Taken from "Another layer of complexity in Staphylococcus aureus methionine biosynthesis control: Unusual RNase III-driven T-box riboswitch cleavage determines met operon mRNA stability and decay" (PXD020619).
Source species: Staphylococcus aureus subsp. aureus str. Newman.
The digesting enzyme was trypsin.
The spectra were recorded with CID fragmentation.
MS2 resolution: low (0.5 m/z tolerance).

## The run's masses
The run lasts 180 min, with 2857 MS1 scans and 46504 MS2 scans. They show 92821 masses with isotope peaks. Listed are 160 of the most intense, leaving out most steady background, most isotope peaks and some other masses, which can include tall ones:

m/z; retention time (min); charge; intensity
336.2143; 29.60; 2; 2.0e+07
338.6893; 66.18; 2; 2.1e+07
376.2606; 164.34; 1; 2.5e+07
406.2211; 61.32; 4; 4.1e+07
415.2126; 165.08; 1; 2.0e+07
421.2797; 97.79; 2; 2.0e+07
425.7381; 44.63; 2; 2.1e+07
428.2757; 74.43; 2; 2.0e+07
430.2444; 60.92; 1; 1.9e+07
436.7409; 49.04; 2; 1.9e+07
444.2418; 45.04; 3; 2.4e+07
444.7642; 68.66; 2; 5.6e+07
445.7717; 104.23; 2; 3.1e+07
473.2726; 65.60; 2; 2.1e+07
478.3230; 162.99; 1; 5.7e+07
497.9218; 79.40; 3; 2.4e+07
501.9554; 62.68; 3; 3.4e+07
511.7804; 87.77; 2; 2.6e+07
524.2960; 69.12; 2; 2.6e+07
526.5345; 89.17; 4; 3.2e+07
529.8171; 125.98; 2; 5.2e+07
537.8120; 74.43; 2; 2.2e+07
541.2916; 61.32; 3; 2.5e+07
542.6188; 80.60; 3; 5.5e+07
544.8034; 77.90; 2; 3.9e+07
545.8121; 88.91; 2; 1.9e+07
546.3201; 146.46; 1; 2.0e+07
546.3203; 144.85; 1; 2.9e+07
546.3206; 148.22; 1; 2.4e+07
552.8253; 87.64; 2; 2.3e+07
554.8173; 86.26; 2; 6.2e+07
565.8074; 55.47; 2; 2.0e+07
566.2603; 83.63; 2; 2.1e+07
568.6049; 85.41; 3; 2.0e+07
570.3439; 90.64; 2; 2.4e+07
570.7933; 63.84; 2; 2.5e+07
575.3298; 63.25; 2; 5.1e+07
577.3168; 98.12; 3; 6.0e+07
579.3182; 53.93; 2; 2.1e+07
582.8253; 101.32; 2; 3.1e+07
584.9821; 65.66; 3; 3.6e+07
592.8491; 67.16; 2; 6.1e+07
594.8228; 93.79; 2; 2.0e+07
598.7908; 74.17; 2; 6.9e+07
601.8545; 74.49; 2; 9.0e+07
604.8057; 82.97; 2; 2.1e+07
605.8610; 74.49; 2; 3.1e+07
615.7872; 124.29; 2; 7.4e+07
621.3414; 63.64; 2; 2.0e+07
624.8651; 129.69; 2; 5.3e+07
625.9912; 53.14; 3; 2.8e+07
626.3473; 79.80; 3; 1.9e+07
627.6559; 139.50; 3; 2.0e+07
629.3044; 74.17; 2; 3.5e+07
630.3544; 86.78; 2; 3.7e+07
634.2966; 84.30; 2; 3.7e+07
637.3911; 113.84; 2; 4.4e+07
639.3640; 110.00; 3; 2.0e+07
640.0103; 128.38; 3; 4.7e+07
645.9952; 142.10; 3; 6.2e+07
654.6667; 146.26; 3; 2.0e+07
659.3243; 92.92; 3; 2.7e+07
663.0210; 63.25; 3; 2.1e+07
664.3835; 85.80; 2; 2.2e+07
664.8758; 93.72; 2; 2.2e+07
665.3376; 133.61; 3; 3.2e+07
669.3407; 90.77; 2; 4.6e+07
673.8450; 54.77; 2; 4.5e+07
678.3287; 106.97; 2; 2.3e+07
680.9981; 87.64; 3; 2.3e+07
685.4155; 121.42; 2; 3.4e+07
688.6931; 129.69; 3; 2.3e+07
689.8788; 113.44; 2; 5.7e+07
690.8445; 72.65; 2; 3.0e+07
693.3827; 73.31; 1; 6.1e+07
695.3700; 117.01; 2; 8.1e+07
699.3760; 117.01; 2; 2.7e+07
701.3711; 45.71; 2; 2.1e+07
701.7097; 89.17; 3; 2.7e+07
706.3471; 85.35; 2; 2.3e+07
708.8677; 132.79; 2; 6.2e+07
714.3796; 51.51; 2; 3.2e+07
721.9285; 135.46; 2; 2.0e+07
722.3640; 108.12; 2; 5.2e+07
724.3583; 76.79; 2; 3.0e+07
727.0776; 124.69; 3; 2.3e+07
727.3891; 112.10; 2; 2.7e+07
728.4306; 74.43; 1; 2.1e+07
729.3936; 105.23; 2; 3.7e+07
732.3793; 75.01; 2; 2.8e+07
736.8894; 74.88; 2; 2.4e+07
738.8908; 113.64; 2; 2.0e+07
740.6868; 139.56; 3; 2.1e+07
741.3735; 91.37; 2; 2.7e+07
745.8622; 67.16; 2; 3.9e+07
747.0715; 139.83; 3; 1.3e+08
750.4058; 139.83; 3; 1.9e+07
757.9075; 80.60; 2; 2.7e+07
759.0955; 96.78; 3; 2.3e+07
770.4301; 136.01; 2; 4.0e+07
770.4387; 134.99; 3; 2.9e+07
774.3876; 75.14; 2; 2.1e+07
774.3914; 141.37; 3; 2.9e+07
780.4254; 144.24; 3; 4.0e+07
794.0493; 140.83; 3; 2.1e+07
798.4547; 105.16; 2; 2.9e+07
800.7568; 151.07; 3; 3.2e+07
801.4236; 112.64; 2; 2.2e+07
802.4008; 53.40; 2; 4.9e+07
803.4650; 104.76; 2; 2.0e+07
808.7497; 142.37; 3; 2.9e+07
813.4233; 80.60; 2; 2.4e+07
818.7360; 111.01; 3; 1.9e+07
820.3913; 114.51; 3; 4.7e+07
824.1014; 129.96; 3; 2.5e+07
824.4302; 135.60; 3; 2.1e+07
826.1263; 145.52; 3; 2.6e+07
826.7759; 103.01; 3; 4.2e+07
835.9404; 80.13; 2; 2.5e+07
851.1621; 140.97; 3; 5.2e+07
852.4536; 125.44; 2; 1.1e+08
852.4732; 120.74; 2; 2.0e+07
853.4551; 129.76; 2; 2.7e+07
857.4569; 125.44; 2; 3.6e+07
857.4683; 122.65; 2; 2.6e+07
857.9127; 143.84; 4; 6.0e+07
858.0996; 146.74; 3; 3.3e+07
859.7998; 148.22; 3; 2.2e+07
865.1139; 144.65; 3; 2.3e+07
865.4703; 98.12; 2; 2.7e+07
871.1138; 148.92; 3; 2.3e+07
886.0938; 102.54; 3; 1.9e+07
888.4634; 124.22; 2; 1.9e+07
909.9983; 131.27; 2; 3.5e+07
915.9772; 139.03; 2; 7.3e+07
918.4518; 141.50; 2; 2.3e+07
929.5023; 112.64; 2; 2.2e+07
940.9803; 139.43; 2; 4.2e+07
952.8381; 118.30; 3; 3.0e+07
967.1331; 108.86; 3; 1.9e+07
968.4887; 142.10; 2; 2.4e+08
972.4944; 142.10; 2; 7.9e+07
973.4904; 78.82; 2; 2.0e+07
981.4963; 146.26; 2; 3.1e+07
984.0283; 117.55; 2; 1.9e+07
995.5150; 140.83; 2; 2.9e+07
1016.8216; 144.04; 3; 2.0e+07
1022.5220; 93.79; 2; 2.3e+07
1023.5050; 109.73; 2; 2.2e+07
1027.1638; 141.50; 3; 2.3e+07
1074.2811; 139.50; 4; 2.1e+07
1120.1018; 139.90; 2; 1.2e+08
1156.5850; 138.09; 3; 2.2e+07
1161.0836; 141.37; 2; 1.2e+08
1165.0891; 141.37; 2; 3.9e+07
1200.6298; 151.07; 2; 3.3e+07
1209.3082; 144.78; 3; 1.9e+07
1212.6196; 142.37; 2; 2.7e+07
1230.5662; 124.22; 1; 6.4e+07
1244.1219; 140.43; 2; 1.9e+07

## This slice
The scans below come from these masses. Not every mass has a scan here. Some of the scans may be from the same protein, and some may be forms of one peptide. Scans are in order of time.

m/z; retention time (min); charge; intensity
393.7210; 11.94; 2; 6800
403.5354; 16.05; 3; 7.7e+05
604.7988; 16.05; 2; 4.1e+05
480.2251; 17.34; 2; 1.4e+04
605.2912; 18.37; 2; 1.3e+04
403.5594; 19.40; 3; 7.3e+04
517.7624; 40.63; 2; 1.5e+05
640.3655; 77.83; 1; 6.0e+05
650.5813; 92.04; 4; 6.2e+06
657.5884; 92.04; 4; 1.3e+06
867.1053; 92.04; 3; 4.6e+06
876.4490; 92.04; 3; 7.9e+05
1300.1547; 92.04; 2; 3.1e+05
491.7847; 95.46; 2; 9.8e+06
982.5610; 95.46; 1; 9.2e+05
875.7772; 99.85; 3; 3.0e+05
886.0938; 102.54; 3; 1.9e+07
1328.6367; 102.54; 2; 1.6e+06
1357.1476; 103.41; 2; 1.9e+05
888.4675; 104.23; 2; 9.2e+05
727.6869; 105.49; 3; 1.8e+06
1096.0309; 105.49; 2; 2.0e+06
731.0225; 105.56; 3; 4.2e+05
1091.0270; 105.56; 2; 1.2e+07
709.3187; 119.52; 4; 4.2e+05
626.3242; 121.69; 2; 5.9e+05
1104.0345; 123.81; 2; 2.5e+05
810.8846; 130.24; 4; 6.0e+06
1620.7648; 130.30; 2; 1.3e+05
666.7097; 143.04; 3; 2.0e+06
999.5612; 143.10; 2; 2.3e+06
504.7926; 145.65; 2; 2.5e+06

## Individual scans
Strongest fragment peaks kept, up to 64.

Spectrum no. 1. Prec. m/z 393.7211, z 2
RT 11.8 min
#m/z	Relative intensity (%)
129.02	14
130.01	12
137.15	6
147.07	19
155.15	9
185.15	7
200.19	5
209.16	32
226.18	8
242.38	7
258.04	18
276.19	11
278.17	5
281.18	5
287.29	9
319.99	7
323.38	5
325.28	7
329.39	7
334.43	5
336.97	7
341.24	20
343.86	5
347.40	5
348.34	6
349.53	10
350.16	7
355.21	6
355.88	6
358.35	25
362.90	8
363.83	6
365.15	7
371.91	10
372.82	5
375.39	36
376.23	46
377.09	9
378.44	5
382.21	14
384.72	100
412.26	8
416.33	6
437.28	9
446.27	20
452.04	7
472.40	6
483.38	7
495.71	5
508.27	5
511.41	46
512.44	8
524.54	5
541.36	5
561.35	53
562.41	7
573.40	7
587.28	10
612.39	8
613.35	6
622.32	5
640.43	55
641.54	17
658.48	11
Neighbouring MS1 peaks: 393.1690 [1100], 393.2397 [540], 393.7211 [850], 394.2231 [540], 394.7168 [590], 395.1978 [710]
Possible peptides:
1) [Delta:H(2)C(2)]-AKDAVEK 0.80
Interpreted peaks:
147.07 → y1
276.19 → y2
375.39 → y3
446.27 → y4
561.35 → y5
226.18 → b2
341.24 → b3
412.26 → b4
511.41 → b5
640.43 → b6
358.35 → y3-NH3
209.16 → b2-NH3
622.32 → b6-H2O
483.38 → a5
612.39 → a6
384.72 → precursor-H2O^2+
512.44 → b5 isotope
562.41 → y5 isotope
641.54 → b6 isotope

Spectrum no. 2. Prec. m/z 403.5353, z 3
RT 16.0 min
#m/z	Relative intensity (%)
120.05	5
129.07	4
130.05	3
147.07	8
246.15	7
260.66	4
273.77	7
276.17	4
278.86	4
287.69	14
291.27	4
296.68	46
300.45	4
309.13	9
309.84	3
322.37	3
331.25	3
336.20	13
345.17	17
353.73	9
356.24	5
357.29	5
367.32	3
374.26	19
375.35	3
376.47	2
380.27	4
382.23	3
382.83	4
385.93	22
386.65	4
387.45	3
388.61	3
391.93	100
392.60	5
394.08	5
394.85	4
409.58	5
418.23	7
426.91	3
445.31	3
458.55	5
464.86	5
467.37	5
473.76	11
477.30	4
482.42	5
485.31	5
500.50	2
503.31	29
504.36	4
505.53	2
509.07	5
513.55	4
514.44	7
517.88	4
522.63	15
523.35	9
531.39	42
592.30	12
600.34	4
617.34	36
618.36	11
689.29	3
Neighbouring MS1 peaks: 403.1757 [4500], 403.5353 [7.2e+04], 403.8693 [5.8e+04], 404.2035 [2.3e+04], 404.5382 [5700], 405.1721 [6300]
Possible peptides:
1) FKNSDNEQVK 0.99
Interpreted peaks:
147.07 → y1
246.15 → y2
374.26 → y3
503.31 → y4
617.34 → y5
309.13 → y5^2+
531.39 → y9^2+
276.17 → b2
477.30 → b4
592.30 → b5
296.68 → b5^2+
353.73 → b6^2+
418.23 → b7^2+
356.24 → y3-H2O
485.31 → y4-H2O
287.69 → b5-H2O^2+
375.35 → y3 isotope
504.36 → y4 isotope
618.36 → y5 isotope

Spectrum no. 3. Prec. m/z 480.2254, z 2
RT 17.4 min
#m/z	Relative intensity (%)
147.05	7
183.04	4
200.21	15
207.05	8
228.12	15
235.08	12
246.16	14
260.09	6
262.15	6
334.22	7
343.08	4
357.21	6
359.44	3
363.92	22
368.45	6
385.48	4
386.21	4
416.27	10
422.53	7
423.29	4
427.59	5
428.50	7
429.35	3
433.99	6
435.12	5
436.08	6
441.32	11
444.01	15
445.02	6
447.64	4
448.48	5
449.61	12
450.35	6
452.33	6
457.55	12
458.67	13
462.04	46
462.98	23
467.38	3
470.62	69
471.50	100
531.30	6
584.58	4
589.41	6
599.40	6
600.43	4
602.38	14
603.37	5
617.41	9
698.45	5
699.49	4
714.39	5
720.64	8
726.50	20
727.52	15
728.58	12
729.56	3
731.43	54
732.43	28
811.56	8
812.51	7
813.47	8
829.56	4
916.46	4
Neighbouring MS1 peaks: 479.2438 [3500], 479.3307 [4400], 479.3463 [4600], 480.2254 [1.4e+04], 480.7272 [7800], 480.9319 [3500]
Relative to scan 2, this peptide measures about 249.15 Da lighter. The peaks in common include scan 2's y1, y2 and y5. Moved by the same mass: scan 2's b4 to 228.12 (b2 here), b5 to 343.08 (b3 here).
Possible peptides:
1) [Delta:H(2)C(2)]-NSDNEQVK 0.80
Interpreted peaks:
147.05 → y1
246.16 → y2
617.41 → y5
228.12 → b2
343.08 → b3
813.47 → b7
357.21 → y3-NH3
599.40 → y5-H2O
200.21 → a2
471.50 → precursor-H2O^2+

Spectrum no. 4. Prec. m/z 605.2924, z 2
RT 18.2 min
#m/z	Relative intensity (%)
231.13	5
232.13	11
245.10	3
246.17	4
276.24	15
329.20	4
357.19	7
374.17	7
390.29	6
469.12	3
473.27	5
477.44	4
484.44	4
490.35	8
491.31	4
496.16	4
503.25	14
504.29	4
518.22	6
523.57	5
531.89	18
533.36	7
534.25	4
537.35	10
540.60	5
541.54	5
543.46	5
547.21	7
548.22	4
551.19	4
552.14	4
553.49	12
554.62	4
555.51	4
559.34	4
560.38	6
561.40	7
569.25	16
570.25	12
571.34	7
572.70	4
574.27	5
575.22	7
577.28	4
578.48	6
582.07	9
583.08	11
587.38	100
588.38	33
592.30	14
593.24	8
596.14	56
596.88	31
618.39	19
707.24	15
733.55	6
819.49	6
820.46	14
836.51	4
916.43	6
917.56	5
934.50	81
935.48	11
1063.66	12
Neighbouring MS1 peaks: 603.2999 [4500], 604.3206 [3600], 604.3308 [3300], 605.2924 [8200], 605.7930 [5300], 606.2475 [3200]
Against scan 2, the neutral mass is about 0.99 Da heavier. The peaks in common include scan 2's b2, b4, b5, y2, y3 and y4.
Possible peptides:
1) FKNSDN[Deamidated]EQVK 0.99
Interpreted peaks:
246.17 → y2
374.17 → y3
503.25 → y4
618.39 → y5
820.46 → y7
934.50 → y8
531.89 → y9^2+
276.24 → b2
390.29 → b3
477.44 → b4
592.30 → b5
707.24 → b6
836.51 → b7
1063.66 → b9
357.19 → y3-NH3
916.43 → y8-H2O
574.27 → b5-H2O
575.22 → b5-NH3
596.14 → precursor-H2O^2+
504.29 → y4 isotope
935.48 → y8 isotope

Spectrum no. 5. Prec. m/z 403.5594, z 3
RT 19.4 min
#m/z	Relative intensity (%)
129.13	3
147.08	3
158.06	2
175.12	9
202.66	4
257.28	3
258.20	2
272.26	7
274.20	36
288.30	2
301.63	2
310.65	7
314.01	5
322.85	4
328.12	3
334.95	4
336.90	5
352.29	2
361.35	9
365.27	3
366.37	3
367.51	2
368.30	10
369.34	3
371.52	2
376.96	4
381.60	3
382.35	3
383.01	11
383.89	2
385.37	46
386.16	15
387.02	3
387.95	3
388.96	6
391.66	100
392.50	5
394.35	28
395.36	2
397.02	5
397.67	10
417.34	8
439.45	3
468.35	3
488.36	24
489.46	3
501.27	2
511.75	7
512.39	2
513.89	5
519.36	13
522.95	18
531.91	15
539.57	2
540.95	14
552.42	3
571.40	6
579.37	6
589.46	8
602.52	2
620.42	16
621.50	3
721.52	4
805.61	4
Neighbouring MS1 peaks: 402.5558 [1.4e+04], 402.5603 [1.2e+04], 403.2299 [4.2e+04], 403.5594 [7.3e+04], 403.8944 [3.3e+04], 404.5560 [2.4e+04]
Possible peptides:
1) RIFATTDKEK 0.99
Interpreted peaks:
519.36 → y4
620.42 → y5
721.52 → y6
361.35 → y6^2+
417.34 → b3
488.36 → b4
589.46 → b5
805.61 → b7
531.91 → b9^2+
571.40 → b5-H2O
394.35 → b7-H2O^2+
522.95 → b9-H2O^2+
397.67 → precursor-H2O^3+
489.46 → b4 isotope
621.50 → y5 isotope

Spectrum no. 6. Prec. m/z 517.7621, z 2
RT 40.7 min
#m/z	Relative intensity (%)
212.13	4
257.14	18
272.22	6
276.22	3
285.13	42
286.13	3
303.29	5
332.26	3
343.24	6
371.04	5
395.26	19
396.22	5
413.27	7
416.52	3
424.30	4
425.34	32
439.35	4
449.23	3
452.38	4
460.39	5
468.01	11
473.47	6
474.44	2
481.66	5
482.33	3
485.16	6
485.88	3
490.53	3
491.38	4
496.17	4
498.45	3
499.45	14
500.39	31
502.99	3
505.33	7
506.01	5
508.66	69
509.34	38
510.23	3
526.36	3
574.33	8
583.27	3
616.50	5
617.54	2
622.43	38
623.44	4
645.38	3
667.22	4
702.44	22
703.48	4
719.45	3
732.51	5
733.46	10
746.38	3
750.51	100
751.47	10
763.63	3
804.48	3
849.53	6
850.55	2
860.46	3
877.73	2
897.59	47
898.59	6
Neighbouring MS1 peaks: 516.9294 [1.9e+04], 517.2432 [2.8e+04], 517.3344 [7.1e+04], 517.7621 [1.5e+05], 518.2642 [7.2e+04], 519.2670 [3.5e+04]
Possible peptides:
1) HFQIGYNR 0.99
Interpreted peaks:
452.38 → y3
509.34 → y4
622.43 → y5
750.51 → y6
897.59 → y7
285.13 → b2
413.27 → b3
526.36 → b4
746.38 → b6
860.46 → b7
272.22 → y2-NH3
732.51 → y6-H2O
733.46 → y6-NH3
395.26 → b3-H2O
257.14 → a2
508.66 → precursor-H2O^2+
510.23 → y4 isotope
623.44 → y5 isotope
751.47 → y6 isotope
898.59 → y7 isotope

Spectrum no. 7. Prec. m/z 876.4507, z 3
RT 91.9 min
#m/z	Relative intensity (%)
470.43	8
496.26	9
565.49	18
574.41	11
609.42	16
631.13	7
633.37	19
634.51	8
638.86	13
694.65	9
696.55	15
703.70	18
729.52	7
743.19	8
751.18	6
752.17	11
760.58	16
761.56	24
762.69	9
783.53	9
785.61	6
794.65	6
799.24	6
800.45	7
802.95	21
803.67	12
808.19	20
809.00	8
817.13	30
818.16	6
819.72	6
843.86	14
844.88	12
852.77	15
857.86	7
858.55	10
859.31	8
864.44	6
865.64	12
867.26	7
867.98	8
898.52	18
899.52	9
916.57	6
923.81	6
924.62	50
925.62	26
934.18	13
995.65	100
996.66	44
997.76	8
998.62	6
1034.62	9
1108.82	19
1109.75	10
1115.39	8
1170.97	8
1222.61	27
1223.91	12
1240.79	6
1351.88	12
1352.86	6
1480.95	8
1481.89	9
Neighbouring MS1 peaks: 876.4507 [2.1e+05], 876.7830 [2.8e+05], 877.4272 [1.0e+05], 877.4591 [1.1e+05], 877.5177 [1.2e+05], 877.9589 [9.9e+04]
Possible peptides:
1) AR[Label:13C(6)15N(4)]EELSSDK[Label:13C(6)15N(2)]LEENIAYQYATIR[Label:13C(6)15N(4)] 0.99
Interpreted peaks:
470.43 → y4
633.37 → y5
761.56 → y6
924.62 → y7
995.65 → y8
1108.82 → y9
1351.88 → y11
1480.95 → y12
865.64 → y14^2+
496.26 → b4
609.42 → b5
696.55 → b6
783.53 → b7
898.52 → b8
1034.62 → b9
574.41 → b10^2+
703.70 → b12^2+
760.58 → b13^2+
817.13 → b14^2+
852.77 → b15^2+
934.18 → b16^2+
1115.39 → b19^2+
694.65 → b12-H2O^2+
808.19 → b14-H2O^2+
1222.61 → b21^2+ or y10
634.51 → y5 isotope
762.69 → y6 isotope
899.52 → b8 isotope
925.62 → y7 isotope
996.66 → y8 isotope
1109.75 → y9 isotope
1352.86 → y11 isotope
1481.89 → y12 isotope

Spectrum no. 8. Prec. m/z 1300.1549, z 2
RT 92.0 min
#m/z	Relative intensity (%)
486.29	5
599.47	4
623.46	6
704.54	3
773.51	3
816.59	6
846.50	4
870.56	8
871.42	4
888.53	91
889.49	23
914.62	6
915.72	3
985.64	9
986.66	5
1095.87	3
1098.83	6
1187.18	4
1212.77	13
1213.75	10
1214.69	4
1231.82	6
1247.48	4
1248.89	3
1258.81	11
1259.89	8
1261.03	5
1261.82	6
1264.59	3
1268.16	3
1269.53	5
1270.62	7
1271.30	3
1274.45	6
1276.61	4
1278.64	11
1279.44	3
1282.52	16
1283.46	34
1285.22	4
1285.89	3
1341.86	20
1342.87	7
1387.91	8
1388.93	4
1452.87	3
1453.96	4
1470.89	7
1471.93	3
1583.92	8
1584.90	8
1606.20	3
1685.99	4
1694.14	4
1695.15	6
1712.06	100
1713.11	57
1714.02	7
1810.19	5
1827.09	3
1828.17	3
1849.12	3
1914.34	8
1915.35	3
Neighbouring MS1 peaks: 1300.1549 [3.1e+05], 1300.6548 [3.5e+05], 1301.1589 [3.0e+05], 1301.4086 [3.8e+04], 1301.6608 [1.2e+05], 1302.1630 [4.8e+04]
Possible peptides:
1) AREELSSDKLEENIAYQYATIR 0.99
Interpreted peaks:
623.46 → y5
914.62 → y7
985.64 → y8
1098.83 → y9
1212.77 → y10
1341.86 → y11
1470.89 → y12
1583.92 → y13
1712.06 → y14
1827.09 → y15
486.29 → b4
599.47 → b5
773.51 → b7
888.53 → b8
1258.81 → b11
1387.91 → b12
1685.99 → b15
1849.12 → b16
1452.87 → y12-H2O
1694.14 → y14-H2O
870.56 → b8-H2O
871.42 → b8-H2O isotope
889.49 → b8 isotope
915.72 → y7 isotope
986.66 → y8 isotope
1213.75 → y10 isotope
1259.89 → b11 isotope
1342.87 → y11 isotope
1388.93 → b12 isotope
1471.93 → y12 isotope
1584.90 → y13 isotope
1713.11 → y14 isotope
1828.17 → y15 isotope

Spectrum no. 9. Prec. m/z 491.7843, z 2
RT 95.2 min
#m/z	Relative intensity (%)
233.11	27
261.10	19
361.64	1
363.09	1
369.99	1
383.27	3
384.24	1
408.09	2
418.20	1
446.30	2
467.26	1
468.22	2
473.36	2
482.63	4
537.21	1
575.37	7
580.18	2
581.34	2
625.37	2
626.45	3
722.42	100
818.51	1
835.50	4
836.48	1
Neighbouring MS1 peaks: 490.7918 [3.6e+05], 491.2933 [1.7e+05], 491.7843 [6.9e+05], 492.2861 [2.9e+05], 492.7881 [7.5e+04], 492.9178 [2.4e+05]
Possible peptides:
1) FLFETVVK 0.99
Interpreted peaks:
446.30 → y4
575.37 → y5
722.42 → y6
835.50 → y7
261.10 → b2
233.11 → a2

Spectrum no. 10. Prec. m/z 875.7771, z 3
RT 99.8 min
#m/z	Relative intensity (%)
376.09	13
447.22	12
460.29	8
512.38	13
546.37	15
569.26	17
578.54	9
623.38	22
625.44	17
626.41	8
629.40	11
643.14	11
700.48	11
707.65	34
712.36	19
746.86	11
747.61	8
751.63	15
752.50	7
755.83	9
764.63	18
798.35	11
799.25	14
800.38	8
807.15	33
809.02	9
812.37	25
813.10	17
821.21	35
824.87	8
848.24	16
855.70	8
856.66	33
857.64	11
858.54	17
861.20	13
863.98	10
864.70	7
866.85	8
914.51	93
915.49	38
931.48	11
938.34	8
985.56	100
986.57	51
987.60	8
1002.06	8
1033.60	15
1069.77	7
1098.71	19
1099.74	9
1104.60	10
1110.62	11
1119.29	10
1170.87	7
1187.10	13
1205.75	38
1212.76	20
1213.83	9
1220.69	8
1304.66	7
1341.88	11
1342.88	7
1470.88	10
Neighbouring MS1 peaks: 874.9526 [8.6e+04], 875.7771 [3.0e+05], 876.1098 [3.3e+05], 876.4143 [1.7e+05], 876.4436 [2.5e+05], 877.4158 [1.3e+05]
Compared with scan 8, this peptide measures about 26.01 Da heavier. The peaks in common include that scan's y5, y8, y9, y10, y11 and y12. Moved by the same mass: scan 8's b4 to 512.38, b5 to 625.44.
Possible peptides:
1) [Delta:H(2)C(2)]-AREELSSDKLEENIAYQYATIR 0.80
Interpreted peaks:
460.29 → y4
623.38 → y5
751.63 → y6
985.56 → y8
1098.71 → y9
1212.76 → y10
1341.88 → y11
1470.88 → y12
512.38 → b4
625.44 → b5
712.36 → b6
578.54 → b10^2+
643.14 → b11^2+
707.65 → b12^2+
764.63 → b13^2+
821.21 → b14^2+
938.34 → b16^2+
1002.06 → b17^2+
1119.29 → b19^2+
856.66 → y14^2+ or b15^2+
914.51 → y7 or b8
626.41 → b5 isotope
752.50 → y6 isotope
986.57 → y8 isotope
1099.74 → y9 isotope
1213.83 → y10 isotope
1342.88 → y11 isotope

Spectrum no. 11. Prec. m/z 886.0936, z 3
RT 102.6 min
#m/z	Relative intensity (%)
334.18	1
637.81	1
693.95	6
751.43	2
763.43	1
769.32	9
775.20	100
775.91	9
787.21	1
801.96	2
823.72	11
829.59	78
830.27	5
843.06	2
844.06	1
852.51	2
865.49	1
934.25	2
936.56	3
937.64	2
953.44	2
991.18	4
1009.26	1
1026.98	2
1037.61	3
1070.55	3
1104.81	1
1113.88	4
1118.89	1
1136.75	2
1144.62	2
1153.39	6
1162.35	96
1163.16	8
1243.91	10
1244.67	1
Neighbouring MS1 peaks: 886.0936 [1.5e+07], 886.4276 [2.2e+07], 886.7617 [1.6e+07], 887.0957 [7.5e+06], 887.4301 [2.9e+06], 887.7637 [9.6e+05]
Possible peptides:
1) GIYPSSANYTTDLHSLGQYVQEGR 0.99
Interpreted peaks:
936.56 → y8
693.95 → y12^2+
801.96 → y14^2+
934.25 → y16^2+
991.18 → y17^2+
1113.88 → y20^2+
1162.35 → y21^2+
775.20 → y21^3+
1243.91 → y22^2+
829.59 → y22^3+
769.32 → y21-H2O^3+
823.72 → y22-H2O^3+
1037.61 → b10-NH3
937.64 → y8 isotope

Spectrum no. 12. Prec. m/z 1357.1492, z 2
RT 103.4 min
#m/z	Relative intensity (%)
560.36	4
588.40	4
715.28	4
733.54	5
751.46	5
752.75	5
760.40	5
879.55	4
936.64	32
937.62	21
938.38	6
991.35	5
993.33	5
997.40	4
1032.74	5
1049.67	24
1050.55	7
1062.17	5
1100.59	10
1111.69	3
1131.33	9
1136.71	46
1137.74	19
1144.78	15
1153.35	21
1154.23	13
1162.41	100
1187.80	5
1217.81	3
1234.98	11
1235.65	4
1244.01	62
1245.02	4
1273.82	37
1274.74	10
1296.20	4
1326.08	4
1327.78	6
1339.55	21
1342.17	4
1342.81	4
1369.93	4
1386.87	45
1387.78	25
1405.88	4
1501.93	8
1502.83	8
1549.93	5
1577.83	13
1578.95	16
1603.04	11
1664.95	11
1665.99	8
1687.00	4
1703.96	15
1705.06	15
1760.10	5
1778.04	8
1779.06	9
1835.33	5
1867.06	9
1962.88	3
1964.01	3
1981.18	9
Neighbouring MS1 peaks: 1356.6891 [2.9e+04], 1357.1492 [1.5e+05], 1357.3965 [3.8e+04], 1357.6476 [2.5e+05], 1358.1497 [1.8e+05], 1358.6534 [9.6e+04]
Against scan 11, the neutral mass is about 57.02 Da heavier. Shared peaks include scan 11's y8, y17^2+, y21^2+ and y22^2+.
Possible peptides:
1) [Carbamidomethyl]-GIYPSSANYTTDLHSLGQYVQEGR 0.55
Interpreted peaks:
588.40 → y5
751.46 → y6
879.55 → y7
936.64 → y8
1049.67 → y9
1136.71 → y10
1273.82 → y11
1386.87 → y12
1501.93 → y13
1603.04 → y14
1703.96 → y15
1867.06 → y16
1981.18 → y17
991.35 → y17^2+
1162.41 → y21^2+
1244.01 → y22^2+
1111.69 → b10
1327.78 → b12
1577.83 → b14
1664.95 → b15
1778.04 → b16
1032.74 → y9-NH3
1369.93 → y12-NH3
1687.00 → y15-NH3
1153.35 → y21-H2O^2+
1234.98 → y22-H2O^2+
1760.10 → b16-H2O
1549.93 → a14
937.62 → y8 isotope
1050.55 → y9 isotope
1137.74 → y10 isotope
1274.74 → y11 isotope
1387.78 → y12 isotope
1502.83 → y13 isotope
1578.95 → b14 isotope
1665.99 → b15 isotope
1705.06 → y15 isotope
1779.06 → b16 isotope

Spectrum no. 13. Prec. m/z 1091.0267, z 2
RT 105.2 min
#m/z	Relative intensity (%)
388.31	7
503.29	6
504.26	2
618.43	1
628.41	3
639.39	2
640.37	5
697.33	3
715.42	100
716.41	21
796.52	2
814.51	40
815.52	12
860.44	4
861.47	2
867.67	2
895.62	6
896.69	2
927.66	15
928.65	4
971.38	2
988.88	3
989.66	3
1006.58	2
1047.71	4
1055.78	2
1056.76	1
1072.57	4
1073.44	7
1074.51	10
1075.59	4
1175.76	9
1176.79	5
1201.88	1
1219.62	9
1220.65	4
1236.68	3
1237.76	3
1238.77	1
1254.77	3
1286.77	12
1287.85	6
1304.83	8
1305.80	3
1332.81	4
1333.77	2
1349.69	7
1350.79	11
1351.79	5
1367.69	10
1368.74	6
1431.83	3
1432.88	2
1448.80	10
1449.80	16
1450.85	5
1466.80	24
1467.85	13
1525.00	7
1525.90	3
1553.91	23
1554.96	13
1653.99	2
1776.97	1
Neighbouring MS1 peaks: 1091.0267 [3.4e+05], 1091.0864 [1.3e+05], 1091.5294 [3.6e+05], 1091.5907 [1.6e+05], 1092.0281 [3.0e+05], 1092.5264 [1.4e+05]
Possible peptides:
1) QLATNEGYETFIVPDDVGGR 0.99
Interpreted peaks:
388.31 → y4
503.29 → y5
618.43 → y6
715.42 → y7
814.51 → y8
927.66 → y9
1074.51 → y10
1175.76 → y11
1304.83 → y12
1525.00 → y14
1006.58 → b9
1254.77 → b11
1367.69 → b12
1466.80 → b13
1286.77 → y12-H2O
639.39 → b6-H2O
640.37 → b6-NH3
860.44 → b8-NH3
989.66 → b9-NH3
1236.68 → b11-H2O
1237.76 → b11-NH3
1349.69 → b12-H2O
1350.79 → b12-NH3
1448.80 → b13-H2O
1776.97 → b16-NH3
1449.80 → b13-NH3 or y13-H2O
504.26 → y5 isotope
716.41 → y7 isotope
815.52 → y8 isotope
861.47 → b8-NH3 isotope
928.65 → y9 isotope
1075.59 → y10 isotope
1176.79 → y11 isotope
1238.77 → b11-NH3 isotope
1305.80 → y12 isotope
1351.79 → b12-NH3 isotope
1368.74 → b12 isotope
1525.90 → y14 isotope

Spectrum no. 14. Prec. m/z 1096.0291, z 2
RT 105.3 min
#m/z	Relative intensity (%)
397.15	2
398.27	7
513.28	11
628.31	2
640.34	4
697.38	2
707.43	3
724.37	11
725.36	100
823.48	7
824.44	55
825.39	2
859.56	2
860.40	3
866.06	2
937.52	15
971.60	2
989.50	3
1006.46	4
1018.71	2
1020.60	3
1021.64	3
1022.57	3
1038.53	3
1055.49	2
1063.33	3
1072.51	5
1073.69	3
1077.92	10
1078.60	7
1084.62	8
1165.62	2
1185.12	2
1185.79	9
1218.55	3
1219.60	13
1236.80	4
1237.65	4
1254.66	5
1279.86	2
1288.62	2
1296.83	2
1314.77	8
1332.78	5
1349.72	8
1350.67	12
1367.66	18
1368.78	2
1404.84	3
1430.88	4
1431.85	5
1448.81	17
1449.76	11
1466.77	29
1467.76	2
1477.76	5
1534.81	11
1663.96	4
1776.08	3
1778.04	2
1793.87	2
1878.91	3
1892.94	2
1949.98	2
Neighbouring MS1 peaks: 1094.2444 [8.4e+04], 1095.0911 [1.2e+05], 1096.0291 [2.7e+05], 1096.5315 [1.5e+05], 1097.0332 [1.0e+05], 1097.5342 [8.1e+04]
Against scan 13, this peptide measures about 10.00 Da heavier. Shared peaks include scan 13's b9, b11, b12 and b13. Moved by the same mass: that scan's y4 to 398.27, y5 to 513.28, y6 to 628.31, y7 to 725.36, y8 to 824.44.
Possible peptides:
1) QLATNEGYETFIVPDDVGGR[Label:13C(6)15N(4)] 0.99
Interpreted peaks:
398.27 → y4
513.28 → y5
628.31 → y6
725.36 → y7
824.44 → y8
937.52 → y9
1084.62 → y10
1185.79 → y11
1314.77 → y12
1477.76 → y13
1534.81 → y14
1663.96 → y15
1878.91 → y17
1006.46 → b9
1254.66 → b11
1367.66 → b12
1466.77 → b13
1793.87 → b16
1892.94 → b17
707.43 → y7-H2O
823.48 → y15-H2O^2+
397.15 → b4-NH3
640.34 → b6-NH3
697.38 → b7-NH3
859.56 → b8-H2O
860.40 → b8-NH3
989.50 → b9-NH3
1349.72 → b12-H2O
1350.67 → b12-NH3
1448.81 → b13-H2O
825.39 → y8 isotope
1368.78 → b12 isotope
1467.76 → b13 isotope

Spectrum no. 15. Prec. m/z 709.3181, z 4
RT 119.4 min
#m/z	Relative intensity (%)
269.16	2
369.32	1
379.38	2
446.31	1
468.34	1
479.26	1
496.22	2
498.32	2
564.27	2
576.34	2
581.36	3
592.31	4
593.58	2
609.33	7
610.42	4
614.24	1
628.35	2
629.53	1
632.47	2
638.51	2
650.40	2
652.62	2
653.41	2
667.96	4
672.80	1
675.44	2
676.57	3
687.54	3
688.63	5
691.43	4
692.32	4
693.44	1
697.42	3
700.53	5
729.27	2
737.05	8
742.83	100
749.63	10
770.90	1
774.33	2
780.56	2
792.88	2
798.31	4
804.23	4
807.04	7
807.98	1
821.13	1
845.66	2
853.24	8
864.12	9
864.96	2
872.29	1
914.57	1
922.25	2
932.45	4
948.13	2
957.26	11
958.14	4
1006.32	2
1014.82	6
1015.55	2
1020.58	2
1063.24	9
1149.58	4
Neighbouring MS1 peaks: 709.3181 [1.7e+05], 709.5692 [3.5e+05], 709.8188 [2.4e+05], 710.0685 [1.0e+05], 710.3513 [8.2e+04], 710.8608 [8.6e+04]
Possible peptides:
1) YNFAITPDWNDYDTFVDMKEHGR 0.99
Interpreted peaks:
379.38 → y6^2+
667.96 → y11^2+
749.63 → y12^2+
807.04 → y13^2+
864.12 → y14^2+
957.26 → y15^2+
638.51 → y15^3+
1063.24 → y17^2+
742.83 → y18^3+
780.56 → y19^3+
804.23 → y20^3+
853.24 → y21^3+
496.22 → b4
932.45 → b15^2+
592.31 → b5-NH3
581.36 → a5
737.05 → y18-H2O^3+ or y18-NH3^3+

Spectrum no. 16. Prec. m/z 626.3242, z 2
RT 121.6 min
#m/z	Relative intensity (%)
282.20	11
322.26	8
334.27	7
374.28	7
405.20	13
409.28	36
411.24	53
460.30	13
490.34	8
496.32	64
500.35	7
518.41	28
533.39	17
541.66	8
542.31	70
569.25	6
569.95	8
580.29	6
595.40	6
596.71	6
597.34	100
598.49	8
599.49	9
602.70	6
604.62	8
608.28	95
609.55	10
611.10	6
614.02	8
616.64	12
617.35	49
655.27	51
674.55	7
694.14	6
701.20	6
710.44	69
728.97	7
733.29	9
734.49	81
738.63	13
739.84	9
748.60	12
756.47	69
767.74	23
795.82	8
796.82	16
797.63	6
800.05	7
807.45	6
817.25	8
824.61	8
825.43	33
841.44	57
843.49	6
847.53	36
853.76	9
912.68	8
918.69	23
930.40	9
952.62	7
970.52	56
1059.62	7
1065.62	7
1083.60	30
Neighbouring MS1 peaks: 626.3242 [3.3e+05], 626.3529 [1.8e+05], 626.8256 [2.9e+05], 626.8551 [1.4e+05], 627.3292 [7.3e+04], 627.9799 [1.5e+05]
Possible peptides:
1) [Delta:H(2)C(2)]-AAIEMLTSSFR 0.90
Interpreted peaks:
322.26 → y2
409.28 → y3
496.32 → y4
597.34 → y5
710.44 → y6
841.44 → y7
970.52 → y8
1083.60 → y9
282.20 → b3
411.24 → b4
542.31 → b5
655.27 → b6
756.47 → b7
843.49 → b8
930.40 → b9
580.29 → y5-NH3
952.62 → y8-H2O
1065.62 → y9-H2O
533.39 → y9-H2O^2+
825.43 → b8-H2O
1059.62 → b10-H2O
617.35 → precursor-H2O^2+
598.49 → y5 isotope

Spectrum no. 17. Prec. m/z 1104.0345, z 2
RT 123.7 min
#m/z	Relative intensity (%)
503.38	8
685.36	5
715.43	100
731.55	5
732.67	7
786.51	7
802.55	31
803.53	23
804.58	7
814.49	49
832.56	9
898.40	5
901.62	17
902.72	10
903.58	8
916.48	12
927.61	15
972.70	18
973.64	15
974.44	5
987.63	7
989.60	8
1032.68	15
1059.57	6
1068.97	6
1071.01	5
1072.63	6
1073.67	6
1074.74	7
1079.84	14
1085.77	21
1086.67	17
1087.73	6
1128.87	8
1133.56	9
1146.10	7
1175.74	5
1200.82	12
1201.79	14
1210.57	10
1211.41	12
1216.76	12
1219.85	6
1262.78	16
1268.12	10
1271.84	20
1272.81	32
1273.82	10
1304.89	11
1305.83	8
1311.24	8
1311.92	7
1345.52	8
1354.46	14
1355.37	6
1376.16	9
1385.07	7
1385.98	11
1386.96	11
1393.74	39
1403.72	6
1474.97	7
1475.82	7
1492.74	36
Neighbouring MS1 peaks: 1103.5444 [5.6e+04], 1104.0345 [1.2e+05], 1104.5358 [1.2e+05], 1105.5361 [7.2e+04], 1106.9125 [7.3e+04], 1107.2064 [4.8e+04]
Possible peptides:
1) [Delta:H(2)C(2)]-QLATNEGYETFIVPDDVGGR 0.40
Interpreted peaks:
503.38 → y5
715.43 → y7
814.49 → y8
927.61 → y9
1074.74 → y10
1175.74 → y11
1032.68 → b9
1133.56 → b10
1393.74 → b12
1492.74 → b13
1475.82 → b13-NH3

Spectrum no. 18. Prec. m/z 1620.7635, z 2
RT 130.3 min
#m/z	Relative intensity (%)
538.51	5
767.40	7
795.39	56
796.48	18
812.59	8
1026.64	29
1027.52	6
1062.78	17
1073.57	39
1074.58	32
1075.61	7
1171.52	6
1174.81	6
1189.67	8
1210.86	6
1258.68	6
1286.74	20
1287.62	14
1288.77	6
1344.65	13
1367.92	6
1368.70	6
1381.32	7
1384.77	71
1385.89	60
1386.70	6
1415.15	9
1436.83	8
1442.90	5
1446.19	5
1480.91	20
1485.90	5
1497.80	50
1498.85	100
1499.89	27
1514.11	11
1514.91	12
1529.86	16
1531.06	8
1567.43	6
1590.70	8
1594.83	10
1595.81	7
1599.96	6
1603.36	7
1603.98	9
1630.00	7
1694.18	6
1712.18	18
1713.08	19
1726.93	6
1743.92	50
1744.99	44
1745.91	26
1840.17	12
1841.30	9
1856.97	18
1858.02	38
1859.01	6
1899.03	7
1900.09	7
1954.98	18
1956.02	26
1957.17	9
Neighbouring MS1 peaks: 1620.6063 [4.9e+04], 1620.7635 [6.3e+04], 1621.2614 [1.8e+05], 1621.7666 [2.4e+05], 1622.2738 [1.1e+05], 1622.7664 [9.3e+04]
Possible peptides:
1) TIHEGTGAGSDFLGWVDLPVDYDKEEFSR 0.90
Interpreted peaks:
795.39 → y6
1073.57 → y8
1384.77 → y11
1497.80 → y12
1954.98 → y16
1514.11 → y27^2+
767.40 → b8
1026.64 → b11
1286.74 → b13
1529.86 → b15
1743.92 → b17
1856.97 → b18
1171.52 → y9-NH3
1594.83 → y13-H2O
1258.68 → a13
1027.52 → b11 isotope
1074.58 → y8 isotope
1385.89 → y11 isotope
1531.06 → b15 isotope
1744.99 → b17 isotope
1956.02 → y16 isotope

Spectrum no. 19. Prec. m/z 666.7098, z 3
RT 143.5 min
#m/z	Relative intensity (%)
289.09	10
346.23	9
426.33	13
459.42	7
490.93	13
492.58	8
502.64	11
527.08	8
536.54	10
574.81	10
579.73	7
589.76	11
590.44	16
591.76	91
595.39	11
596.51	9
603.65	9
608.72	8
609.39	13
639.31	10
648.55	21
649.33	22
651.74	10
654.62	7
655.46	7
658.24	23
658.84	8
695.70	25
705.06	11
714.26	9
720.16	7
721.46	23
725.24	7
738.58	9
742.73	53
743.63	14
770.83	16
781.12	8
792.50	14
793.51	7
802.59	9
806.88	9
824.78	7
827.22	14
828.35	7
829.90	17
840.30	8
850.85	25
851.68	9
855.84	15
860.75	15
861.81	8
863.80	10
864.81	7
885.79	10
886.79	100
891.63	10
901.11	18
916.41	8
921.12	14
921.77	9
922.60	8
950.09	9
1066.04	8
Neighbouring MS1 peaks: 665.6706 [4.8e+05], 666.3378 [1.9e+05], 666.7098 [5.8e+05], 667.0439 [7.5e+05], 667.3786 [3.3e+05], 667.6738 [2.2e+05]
Possible peptides:
1) LLPIATAGINIEAMMIGAAK 0.99
Interpreted peaks:
289.09 → y3
346.23 → y4
459.42 → y5
590.44 → y6
721.46 → y7
792.50 → y8
574.81 → y11^2+
695.70 → y14^2+
886.79 → y18^2+
609.39 → b6
705.06 → b14^2+
770.83 → b15^2+
827.22 → b16^2+
855.84 → b17^2+
793.51 → y8 isotope

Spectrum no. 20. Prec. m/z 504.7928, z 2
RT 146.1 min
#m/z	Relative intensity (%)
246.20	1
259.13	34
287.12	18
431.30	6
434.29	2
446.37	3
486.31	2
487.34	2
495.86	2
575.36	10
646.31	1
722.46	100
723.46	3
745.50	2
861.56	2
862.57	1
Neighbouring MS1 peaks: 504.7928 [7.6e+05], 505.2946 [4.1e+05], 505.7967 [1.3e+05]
Possible peptides: unassigned

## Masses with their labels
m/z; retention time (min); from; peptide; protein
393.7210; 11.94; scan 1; [Delta:H(2)C(2)]-AKDAVEK (uncertain); Uncharacterized protein (A0A0H3KGW2), if the peptide is right
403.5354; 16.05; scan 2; FKNSDNEQVK; Uncharacterized protein (A0A0H3KGW2)
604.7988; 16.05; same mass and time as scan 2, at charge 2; FKNSDNEQVK; Uncharacterized protein (A0A0H3KGW2)
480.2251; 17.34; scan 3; [Delta:H(2)C(2)]-NSDNEQVK (uncertain); Uncharacterized protein (A0A0H3KGW2), if the peptide is right
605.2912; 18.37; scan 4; FKNSDN[Deamidated]EQVK; Uncharacterized protein (A0A0H3KGW2)
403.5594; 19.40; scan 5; RIFATTDKEK; pgi
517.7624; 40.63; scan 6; HFQIGYNR; FtsK/SpoIIIE (DNA translocase stage III) family protein (A0A0H3K908)
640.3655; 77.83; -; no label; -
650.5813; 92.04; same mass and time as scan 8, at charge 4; AREELSSDKLEENIAYQYATIR; pgi
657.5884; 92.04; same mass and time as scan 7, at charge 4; AR[Label:13C(6)15N(4)]EELSSDK[Label:13C(6)15N(2)]LEENIAYQYATIR[Label:13C(6)15N(4)]; pgi
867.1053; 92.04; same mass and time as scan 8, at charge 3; AREELSSDKLEENIAYQYATIR; pgi
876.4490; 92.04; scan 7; AR[Label:13C(6)15N(4)]EELSSDK[Label:13C(6)15N(2)]LEENIAYQYATIR[Label:13C(6)15N(4)]; pgi
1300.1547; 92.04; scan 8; AREELSSDKLEENIAYQYATIR; pgi
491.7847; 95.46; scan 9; FLFETVVK; pgi
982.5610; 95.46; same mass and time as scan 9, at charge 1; FLFETVVK; pgi
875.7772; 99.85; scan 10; [Delta:H(2)C(2)]-AREELSSDKLEENIAYQYATIR (uncertain); pgi, if the peptide is right
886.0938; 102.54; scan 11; GIYPSSANYTTDLHSLGQYVQEGR; pgi
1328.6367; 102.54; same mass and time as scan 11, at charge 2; GIYPSSANYTTDLHSLGQYVQEGR; pgi
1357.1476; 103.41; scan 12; [Carbamidomethyl]-GIYPSSANYTTDLHSLGQYVQEGR (uncertain); pgi, if the peptide is right
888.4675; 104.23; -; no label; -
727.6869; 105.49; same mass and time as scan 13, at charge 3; QLATNEGYETFIVPDDVGGR; pgi
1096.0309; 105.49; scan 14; QLATNEGYETFIVPDDVGGR[Label:13C(6)15N(4)]; pgi
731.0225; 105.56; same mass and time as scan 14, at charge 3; QLATNEGYETFIVPDDVGGR[Label:13C(6)15N(4)]; pgi
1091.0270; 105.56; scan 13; QLATNEGYETFIVPDDVGGR; pgi
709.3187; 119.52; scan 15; YNFAITPDWNDYDTFVDMKEHGR; qoxB
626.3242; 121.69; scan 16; [Delta:H(2)C(2)]-AAIEMLTSSFR; pgi
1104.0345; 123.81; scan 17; [Delta:H(2)C(2)]-QLATNEGYETFIVPDDVGGR (only a guess); pgi, if the peptide is right
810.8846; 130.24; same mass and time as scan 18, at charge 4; TIHEGTGAGSDFLGWVDLPVDYDKEEFSR; pgi
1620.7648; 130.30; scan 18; TIHEGTGAGSDFLGWVDLPVDYDKEEFSR; pgi
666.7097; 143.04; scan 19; LLPIATAGINIEAMMIGAAK; pgi
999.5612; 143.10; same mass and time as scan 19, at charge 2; LLPIATAGINIEAMMIGAAK; pgi
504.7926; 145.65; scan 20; no label; -

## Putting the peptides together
- Scans 5, 7, 8, 9, 11, 13, 14, 16, 18 and 19: 8 peptides of Glucose-6-phosphate isomerase (pgi, A6QFH3). These scans cover residues 33-61, 90-100, 169-178, 183-202, 211-252, 293-316 and 318-325 of its 443 residues. Scans 10, 12 and 17 may belong here too.